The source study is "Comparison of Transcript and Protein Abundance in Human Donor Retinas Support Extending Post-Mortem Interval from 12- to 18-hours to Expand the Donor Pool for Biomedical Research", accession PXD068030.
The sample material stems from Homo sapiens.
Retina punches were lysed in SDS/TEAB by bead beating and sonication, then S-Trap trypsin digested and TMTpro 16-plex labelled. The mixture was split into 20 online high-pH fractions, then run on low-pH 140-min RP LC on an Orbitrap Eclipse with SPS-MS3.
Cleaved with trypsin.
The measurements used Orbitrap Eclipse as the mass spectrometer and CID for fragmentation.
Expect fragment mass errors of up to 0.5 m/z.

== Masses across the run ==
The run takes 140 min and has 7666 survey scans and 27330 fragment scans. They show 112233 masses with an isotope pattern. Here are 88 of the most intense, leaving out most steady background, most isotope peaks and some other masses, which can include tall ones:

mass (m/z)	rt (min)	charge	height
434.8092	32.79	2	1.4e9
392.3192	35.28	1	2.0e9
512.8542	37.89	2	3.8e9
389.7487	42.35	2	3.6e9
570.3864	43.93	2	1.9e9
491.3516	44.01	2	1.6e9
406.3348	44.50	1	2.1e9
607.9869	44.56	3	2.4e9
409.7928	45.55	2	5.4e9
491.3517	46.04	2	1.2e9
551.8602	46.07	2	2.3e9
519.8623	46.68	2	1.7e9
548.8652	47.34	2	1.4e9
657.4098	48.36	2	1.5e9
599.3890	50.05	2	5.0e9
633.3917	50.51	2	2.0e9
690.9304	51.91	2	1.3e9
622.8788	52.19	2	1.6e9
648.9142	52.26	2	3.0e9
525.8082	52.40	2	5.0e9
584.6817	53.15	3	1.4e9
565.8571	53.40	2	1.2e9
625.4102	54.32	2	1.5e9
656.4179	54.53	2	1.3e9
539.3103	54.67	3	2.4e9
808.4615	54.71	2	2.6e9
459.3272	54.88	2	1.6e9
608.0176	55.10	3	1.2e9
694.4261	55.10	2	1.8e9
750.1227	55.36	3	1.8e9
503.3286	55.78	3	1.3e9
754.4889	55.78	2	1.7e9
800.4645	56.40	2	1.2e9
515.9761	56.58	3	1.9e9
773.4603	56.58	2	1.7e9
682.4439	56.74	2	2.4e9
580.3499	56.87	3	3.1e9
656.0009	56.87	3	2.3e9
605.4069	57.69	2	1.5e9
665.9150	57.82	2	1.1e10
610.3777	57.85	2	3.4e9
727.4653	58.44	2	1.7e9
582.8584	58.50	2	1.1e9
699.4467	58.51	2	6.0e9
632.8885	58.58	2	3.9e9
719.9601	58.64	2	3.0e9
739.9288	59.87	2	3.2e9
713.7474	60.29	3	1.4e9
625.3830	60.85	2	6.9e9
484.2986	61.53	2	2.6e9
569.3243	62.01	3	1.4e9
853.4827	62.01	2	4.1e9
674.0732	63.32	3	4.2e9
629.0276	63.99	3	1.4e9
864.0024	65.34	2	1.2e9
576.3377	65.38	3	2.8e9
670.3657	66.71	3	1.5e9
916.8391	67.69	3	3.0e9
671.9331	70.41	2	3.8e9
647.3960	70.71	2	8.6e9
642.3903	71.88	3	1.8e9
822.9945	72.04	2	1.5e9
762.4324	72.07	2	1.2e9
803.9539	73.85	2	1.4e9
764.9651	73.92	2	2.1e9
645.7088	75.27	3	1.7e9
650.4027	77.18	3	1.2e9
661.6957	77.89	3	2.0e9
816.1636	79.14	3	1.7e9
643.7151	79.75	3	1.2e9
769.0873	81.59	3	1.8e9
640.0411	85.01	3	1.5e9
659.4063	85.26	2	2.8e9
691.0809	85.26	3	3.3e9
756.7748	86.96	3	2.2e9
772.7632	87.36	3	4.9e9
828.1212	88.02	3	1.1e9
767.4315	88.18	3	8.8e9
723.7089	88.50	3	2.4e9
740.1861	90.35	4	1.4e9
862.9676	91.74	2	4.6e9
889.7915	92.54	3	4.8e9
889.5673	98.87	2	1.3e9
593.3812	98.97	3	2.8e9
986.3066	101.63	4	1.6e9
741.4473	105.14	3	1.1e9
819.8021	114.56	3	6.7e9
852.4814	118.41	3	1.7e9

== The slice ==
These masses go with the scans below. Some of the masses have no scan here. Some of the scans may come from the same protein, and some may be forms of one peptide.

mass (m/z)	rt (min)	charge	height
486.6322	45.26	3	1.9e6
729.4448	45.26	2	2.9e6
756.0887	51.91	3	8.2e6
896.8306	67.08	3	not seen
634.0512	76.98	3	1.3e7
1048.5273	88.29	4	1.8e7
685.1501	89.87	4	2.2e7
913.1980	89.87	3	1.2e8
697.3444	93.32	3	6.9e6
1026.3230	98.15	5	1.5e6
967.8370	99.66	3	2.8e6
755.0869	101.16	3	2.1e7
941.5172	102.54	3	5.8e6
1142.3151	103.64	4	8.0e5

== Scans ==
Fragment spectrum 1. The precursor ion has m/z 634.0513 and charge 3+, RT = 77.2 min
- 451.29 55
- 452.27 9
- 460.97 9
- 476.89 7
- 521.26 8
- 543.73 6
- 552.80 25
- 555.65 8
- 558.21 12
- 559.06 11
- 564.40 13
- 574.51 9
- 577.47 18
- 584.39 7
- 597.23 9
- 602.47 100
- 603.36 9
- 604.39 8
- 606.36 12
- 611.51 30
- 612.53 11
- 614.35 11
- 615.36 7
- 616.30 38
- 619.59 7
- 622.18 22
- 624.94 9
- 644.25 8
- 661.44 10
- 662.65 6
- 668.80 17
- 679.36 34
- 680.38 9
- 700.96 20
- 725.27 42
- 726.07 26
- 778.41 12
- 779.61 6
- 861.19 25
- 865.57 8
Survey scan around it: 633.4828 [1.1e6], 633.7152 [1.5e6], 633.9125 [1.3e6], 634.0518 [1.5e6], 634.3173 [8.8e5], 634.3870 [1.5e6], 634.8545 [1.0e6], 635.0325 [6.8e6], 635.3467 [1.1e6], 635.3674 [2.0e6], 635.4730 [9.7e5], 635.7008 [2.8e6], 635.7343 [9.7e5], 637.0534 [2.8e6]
Best hit: [+304.2071]-GVVFNVTTVDLK[+304.2071] - very strong
Protein: Chloride intracellular channel protein 5 (CLIC5, Q9NZA1)
Explained peaks: 451.29 -> y1, 564.40 -> y2, 679.36 -> y3, 778.41 -> y4, 597.23 -> y8++, 460.97 -> b6++, 611.51 -> b9++, 668.80 -> b10++, 725.27 -> b11++, 602.47 -> b9-H2O++, 452.27 -> y1 13C, 680.38 -> y3 13C

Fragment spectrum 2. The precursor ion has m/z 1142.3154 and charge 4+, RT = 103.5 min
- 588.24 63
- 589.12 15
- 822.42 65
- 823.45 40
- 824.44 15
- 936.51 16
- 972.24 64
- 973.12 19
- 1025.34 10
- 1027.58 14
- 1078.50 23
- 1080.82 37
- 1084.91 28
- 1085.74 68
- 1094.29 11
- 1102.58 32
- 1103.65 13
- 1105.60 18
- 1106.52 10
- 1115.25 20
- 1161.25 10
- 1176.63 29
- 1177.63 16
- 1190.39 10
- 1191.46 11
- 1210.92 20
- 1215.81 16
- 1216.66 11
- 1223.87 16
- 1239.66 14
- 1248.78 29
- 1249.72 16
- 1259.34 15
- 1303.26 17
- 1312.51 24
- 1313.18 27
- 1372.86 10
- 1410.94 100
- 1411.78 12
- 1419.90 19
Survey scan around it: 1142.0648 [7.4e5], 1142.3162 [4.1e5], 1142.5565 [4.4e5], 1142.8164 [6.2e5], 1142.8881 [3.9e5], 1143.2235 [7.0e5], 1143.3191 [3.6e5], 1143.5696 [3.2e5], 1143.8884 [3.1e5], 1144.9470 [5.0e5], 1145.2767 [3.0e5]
Best hit: [+304.2071]-C[+57.0215]MLLPWAPTDMLDLSSC[+57.0215]TPEPPAEHYQAILEENK[+304.2071] selected as M+1 - strong
Protein: Tubulin--tyrosine ligase-like protein 12 (TTLL12, Q14166)
Explained peaks: 823.45 -> y4, 936.51 -> y5, 1248.78 -> y8, 1411.78 -> y9, 972.24 -> y14++, 1215.81 -> y18++, 1259.34 -> y19++, 822.42 -> b4, 1105.60 -> b6, 1176.63 -> b7, 824.44 -> y4 13C, 1106.52 -> b6 13C, 1177.63 -> b7 13C, 1249.72 -> y8 13C

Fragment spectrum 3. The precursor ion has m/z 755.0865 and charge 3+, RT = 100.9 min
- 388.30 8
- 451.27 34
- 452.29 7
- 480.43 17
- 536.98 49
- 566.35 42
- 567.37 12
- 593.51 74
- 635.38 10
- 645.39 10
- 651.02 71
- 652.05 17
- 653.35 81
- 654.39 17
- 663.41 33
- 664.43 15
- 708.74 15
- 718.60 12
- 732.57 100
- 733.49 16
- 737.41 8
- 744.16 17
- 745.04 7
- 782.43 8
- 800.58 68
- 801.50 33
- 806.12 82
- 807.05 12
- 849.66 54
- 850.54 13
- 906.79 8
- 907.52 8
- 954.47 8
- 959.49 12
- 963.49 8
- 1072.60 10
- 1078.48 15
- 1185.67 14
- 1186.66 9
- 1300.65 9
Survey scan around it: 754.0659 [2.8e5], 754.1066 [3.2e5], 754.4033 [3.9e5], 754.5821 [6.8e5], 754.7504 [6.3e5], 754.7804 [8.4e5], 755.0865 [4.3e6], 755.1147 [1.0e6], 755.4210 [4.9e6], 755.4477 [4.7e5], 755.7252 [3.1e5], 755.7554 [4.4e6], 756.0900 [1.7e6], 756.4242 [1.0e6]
Best hit: [+304.2071]-LQVGQELIDYFSDK[+304.2071] - very strong
Protein: CLIP-associating protein 1 (CLASP1, Q7Z460)
Explained peaks: 451.27 -> y1, 566.35 -> y2, 653.35 -> y3, 800.58 -> y4, 963.49 -> y5, 1078.48 -> y6, 645.39 -> b3, 959.49 -> b6, 480.43 -> b6++, 1072.60 -> b7, 536.98 -> b7++, 1185.67 -> b8, 593.51 -> b8++, 1300.65 -> b9, 651.02 -> b9++, 732.57 -> b10++, 806.12 -> b11++, 849.66 -> b12++, 906.79 -> b13++, 635.38 -> y3-H2O, 782.43 -> y4-H2O, 452.29 -> y1 13C, 567.37 -> y2 13C, 654.39 -> y3 13C, 801.50 -> y4 13C, 1186.66 -> b8 13C

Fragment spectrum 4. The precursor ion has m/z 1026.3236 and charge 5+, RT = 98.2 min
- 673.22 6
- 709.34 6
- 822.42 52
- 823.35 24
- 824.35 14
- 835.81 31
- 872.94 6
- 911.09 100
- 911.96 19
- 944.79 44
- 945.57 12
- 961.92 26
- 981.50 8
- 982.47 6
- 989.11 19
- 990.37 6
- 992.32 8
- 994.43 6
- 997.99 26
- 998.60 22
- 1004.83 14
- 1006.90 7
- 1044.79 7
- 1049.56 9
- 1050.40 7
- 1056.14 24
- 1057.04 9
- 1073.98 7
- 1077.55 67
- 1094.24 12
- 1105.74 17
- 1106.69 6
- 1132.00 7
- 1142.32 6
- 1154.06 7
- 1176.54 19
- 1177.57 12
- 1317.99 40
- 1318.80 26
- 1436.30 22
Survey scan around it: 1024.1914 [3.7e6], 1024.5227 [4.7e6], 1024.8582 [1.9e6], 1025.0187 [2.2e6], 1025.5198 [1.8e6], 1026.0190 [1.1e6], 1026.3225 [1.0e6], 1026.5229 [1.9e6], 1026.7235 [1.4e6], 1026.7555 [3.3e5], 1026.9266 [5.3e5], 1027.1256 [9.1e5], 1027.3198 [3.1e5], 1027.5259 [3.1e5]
Best hit: [+304.2071]-C[+57.0215]MLLPWAPTDMLDLSSC[+57.0215]TPEPPAEHYQAILEENK[+304.2071]EK[+304.2071] selected as M+1 - strong
Protein: Tubulin--tyrosine ligase-like protein 12 (TTLL12, Q14166)
Explained peaks: 911.09 -> y18+++, 944.79 -> y19+++, 997.99 -> y20+++, 1132.00 -> y24+++, 1317.99 -> y29+++, 709.34 -> b3, 822.42 -> b4, 1105.74 -> b6, 1176.54 -> b7, 981.50 -> b14++, 1077.55 -> a6, 823.35 -> b4 13C, 1106.69 -> b6 13C, 1177.57 -> b7 13C

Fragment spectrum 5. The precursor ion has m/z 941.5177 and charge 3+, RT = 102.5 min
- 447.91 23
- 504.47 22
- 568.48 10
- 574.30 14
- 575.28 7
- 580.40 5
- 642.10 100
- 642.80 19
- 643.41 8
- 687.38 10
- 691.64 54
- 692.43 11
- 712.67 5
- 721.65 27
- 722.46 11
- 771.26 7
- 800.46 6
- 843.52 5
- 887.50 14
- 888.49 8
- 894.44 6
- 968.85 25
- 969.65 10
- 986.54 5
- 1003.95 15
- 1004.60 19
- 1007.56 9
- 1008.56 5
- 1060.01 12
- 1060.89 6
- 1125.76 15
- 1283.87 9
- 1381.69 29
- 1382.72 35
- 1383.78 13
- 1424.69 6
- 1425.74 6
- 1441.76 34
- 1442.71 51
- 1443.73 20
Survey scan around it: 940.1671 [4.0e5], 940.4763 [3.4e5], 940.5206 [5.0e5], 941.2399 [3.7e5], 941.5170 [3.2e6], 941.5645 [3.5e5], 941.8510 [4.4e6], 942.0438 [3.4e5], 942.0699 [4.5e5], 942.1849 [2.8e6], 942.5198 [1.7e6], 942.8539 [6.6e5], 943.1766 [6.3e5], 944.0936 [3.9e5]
Best hit: [+304.2071]-ATFAQALQFVPETQVSLLDNGLR - strong
Protein: Cytochrome b-c1 complex subunit 1, mitochondrial (UQCRC1, P31930)
Explained peaks: 574.30 -> y5, 687.38 -> y6, 800.46 -> y7, 887.50 -> y8, 986.54 -> y9, 1441.76 -> y13, 721.65 -> y13++, 771.26 -> y14++, 894.44 -> b6, 447.91 -> b6++, 1007.56 -> b7, 504.47 -> b7++, 568.48 -> b8++, 642.10 -> b9++, 1381.69 -> b10, 691.64 -> b10++, 968.85 -> b15++, 1424.69 -> y13-NH3, 888.49 -> y8 13C, 1008.56 -> b7 13C, 1425.74 -> y13-NH3 13C

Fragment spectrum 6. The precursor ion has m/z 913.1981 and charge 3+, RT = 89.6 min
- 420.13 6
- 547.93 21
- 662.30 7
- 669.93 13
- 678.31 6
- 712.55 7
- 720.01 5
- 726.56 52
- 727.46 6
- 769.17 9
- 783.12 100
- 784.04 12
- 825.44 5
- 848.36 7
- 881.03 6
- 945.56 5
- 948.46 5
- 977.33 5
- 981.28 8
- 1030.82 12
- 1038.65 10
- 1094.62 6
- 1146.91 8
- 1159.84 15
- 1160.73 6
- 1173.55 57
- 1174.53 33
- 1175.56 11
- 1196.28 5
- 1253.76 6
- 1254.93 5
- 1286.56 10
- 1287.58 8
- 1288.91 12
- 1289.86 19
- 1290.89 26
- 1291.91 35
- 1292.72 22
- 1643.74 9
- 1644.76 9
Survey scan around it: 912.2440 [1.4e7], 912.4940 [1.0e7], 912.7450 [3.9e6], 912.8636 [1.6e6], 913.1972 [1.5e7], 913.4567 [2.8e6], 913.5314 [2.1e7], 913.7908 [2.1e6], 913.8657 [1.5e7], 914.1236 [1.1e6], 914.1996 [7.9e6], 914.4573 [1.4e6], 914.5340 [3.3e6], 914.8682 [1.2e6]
Best hit: [+304.2071]-DLEK[+304.2071]PFLLPVEAVYSVPGR - very strong
Protein: Elongation factor Tu, mitochondrial (TUFM, P49411)
Explained peaks: 678.31 -> y6, 848.36 -> y8, 977.33 -> y9, 1173.55 -> y11, 1286.56 -> y12, 1643.74 -> y15, 1038.65 -> y16++, 1159.84 -> y18++, 420.13 -> b1, 662.30 -> b3, 1094.62 -> b4, 547.93 -> b4++, 669.93 -> b6++, 726.56 -> b7++, 783.12 -> b8++, 881.03 -> b10++, 945.56 -> b11++, 981.28 -> b12++, 1030.82 -> b13++, 1253.76 -> b17++, 1196.28 -> b16-H2O++, 1174.53 -> y11 13C, 1287.58 -> y12 13C, 1644.76 -> y15 13C

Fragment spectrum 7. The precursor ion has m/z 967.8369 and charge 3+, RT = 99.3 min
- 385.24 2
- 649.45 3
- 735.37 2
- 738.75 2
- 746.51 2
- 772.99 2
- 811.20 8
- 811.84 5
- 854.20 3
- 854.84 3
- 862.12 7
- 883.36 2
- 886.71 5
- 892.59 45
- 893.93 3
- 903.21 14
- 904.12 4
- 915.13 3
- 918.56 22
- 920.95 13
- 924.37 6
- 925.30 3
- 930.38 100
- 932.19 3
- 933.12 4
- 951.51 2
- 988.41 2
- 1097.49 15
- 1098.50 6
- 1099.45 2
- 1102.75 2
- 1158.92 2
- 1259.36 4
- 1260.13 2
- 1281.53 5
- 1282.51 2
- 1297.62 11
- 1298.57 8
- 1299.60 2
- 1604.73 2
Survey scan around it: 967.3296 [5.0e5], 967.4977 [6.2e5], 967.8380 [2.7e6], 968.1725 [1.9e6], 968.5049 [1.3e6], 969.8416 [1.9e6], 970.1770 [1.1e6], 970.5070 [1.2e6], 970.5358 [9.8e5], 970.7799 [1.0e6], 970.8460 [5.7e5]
Best hit: [+304.2071]-VNFMEGDPSPLLPVLGMYHDPLR - strong
Protein: Potassium voltage-gated channel subfamily B member 1 (KCNB1, Q14721)
Explained peaks: 385.24 -> y3, 988.41 -> y8, 1297.62 -> y11, 649.45 -> y11++, 811.20 -> y14++, 903.21 -> y16++, 1097.49 -> b7, 1281.53 -> b9, 1604.73 -> b12, 1259.36 -> b20++, 893.93 -> y16-H2O++, 951.51 -> y17-H2O++, 1098.50 -> b7 13C, 1282.51 -> b9 13C, 1298.57 -> y11 13C

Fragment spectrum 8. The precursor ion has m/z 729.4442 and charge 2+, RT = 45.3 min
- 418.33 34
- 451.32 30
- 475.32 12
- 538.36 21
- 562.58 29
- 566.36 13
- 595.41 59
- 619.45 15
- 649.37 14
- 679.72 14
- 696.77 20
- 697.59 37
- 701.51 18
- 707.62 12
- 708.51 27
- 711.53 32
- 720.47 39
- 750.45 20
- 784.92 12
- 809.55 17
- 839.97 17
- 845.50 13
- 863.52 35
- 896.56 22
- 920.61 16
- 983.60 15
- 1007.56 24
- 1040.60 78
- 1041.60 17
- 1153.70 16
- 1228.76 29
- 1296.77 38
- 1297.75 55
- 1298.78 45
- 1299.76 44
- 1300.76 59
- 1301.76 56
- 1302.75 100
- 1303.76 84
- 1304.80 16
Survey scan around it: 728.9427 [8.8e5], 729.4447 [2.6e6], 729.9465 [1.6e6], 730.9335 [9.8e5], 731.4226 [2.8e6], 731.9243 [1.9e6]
Best hit: [+304.2071]-LGSSTLGSK[+304.2071] - very strong
Protein: CLIP-associating protein 1 (CLASP1, Q7Z460)
Explained peaks: 451.32 -> y1, 538.36 -> y2, 595.41 -> y3, 708.51 -> y4, 809.55 -> y5, 896.56 -> y6, 983.60 -> y7, 1040.60 -> y8, 418.33 -> b1, 475.32 -> b2, 649.37 -> b4, 750.45 -> b5, 863.52 -> b6, 920.61 -> b7, 1007.56 -> b8, 845.50 -> b6-H2O, 720.47 -> precursor-H2O++, 1041.60 -> y8 13C

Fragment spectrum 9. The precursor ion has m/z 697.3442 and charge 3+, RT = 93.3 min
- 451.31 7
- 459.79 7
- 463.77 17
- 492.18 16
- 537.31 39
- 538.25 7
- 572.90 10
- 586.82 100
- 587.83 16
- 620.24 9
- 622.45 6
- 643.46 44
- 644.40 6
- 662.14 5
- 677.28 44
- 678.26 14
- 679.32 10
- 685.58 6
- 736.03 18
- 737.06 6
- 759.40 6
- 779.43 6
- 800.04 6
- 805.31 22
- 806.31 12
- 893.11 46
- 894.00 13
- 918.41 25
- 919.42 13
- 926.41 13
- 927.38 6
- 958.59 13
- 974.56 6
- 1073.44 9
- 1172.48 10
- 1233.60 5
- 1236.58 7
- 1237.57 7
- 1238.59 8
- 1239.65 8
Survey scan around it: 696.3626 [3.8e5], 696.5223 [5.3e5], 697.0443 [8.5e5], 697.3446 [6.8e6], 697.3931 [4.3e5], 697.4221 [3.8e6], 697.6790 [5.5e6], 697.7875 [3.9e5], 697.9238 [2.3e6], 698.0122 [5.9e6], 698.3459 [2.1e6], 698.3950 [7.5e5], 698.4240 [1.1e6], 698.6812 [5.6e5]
Best hit: [+304.2071]-IDDMM[+15.9949]FVLQGQWMR - moderate; alternatively [+304.2071]-IDDM[+15.9949]MFVLQGQWMR - very weak
Protein: Cytochrome b-c1 complex subunit 1, mitochondrial (UQCRC1, P31930)
Explained peaks for the first candidate: 492.18 -> y3, 620.24 -> y4, 677.28 -> y5, 805.31 -> y6, 918.41 -> y7, 459.79 -> y7++, 926.41 -> b5, 463.77 -> b5++, 1073.44 -> b6, 537.31 -> b6++, 1172.48 -> b7, 586.82 -> b7++, 643.46 -> b8++, 736.03 -> b10++, 800.04 -> b11++, 893.11 -> b12++, 958.59 -> b13++, 678.26 -> y5 13C, 806.31 -> y6 13C, 919.42 -> y7 13C, 927.38 -> b5 13C

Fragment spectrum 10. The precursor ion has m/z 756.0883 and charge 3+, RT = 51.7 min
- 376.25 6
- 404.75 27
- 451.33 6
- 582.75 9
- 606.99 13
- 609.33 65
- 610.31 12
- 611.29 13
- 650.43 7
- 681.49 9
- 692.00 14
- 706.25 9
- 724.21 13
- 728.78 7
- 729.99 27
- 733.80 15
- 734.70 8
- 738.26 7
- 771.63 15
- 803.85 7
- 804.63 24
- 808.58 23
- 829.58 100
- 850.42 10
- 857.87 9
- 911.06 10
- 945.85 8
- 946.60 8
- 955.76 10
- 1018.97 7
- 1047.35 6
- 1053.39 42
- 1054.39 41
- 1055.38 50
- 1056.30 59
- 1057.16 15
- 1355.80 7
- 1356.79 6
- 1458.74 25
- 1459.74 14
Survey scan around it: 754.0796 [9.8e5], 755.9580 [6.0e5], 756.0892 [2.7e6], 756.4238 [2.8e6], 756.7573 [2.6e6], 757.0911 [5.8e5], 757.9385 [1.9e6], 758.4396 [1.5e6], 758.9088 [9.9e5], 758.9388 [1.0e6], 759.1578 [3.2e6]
Best hit: [+304.2071]-AK[+304.2071]PPPLGLC[+57.0215]DYPSSR - very strong
Protein: Tubulin--tyrosine ligase-like protein 12 (TTLL12, Q14166)
Explained peaks: 609.33 -> y5, 724.21 -> y6, 681.49 -> y12++, 1458.74 -> y13, 729.99 -> y13++, 945.85 -> y14++, 376.25 -> b1, 808.58 -> b2, 404.75 -> b2++, 606.99 -> b6++, 692.00 -> b8++, 829.58 -> b10++, 911.06 -> b11++, 706.25 -> y6-H2O, 610.31 -> y5 13C, 1459.74 -> y13 13C

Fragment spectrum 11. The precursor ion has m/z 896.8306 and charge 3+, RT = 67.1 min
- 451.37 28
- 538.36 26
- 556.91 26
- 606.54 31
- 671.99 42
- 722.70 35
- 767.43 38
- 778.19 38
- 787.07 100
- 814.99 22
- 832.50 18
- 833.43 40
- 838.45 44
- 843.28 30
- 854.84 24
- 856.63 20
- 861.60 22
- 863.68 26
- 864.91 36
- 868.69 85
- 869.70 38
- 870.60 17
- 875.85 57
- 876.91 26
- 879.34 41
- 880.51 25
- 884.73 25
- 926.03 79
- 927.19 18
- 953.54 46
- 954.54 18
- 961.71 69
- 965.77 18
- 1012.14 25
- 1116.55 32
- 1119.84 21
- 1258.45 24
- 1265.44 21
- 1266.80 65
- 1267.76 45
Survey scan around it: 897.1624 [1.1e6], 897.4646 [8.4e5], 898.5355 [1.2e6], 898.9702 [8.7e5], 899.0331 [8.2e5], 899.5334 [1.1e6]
Best hit: [+304.2071]-K[+304.2071]FVEVMTEYN[+0.9840]ATQSK[+304.2071] - very strong
Protein: Syntaxin-1B (STX1B, P61266)
Explained peaks: 451.37 -> y1, 538.36 -> y2, 767.43 -> y4, 838.45 -> y5, 953.54 -> y6, 1116.55 -> y7, 556.91 -> b4++, 606.54 -> b5++, 671.99 -> b6++, 722.70 -> b7++, 787.07 -> b8++, 868.69 -> b9++, 926.03 -> b10++, 961.71 -> b11++, 1012.14 -> b12++, 1119.84 -> b14++, 856.63 -> a2, 954.54 -> y6 13C

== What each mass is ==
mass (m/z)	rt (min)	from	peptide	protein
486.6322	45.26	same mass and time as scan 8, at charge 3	[+304.2071]-LGSSTLGSK[+304.2071]	CLASP1
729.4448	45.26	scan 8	[+304.2071]-LGSSTLGSK[+304.2071]	CLASP1
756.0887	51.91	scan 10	[+304.2071]-AK[+304.2071]PPPLGLC[+57.0215]DYPSSR	TTLL12
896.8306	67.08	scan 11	[+304.2071]-K[+304.2071]FVEVMTEYN[+0.9840]ATQSK[+304.2071]	STX1B
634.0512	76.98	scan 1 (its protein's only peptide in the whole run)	[+304.2071]-GVVFNVTTVDLK[+304.2071]	CLIC5 (rests on one peptide)
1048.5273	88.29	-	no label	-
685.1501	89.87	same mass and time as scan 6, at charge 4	[+304.2071]-DLEK[+304.2071]PFLLPVEAVYSVPGR	TUFM
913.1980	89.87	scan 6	[+304.2071]-DLEK[+304.2071]PFLLPVEAVYSVPGR	TUFM
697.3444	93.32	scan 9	[+304.2071]-IDDMM[+15.9949]FVLQGQWMR (site uncertain)	UQCRC1
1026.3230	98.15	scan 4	[+304.2071]-C[+57.0215]MLLPWAPTDMLDLSSC[+57.0215]TPEPPAEHYQAILEENK[+304.2071]EK[+304.2071] selected as M+1	TTLL12
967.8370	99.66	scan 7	[+304.2071]-VNFMEGDPSPLLPVLGMYHDPLR	KCNB1
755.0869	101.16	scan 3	[+304.2071]-LQVGQELIDYFSDK[+304.2071]	CLASP1
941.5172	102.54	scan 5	[+304.2071]-ATFAQALQFVPETQVSLLDNGLR	UQCRC1
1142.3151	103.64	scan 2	[+304.2071]-C[+57.0215]MLLPWAPTDMLDLSSC[+57.0215]TPEPPAEHYQAILEENK[+304.2071] selected as M+1	TTLL12

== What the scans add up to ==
- Scans 2, 4 and 10: 3 peptides of Tubulin--tyrosine ligase-like protein 12 (TTLL12, Q14166). These scans cover residues 254-289 and 564-578 of its 644 residues.
- Scans 3 and 8: 2 peptides of CLIP-associating protein 1 (CLASP1, Q7Z460). These scans cover residues 21-34 and 278-286 of its 1538 residues.
- Scans 5 and 9: 2 peptides of Cytochrome b-c1 complex subunit 1, mitochondrial (UQCRC1, P31930). These scans cover residues 36-58 and 365-378 of its 480 residues.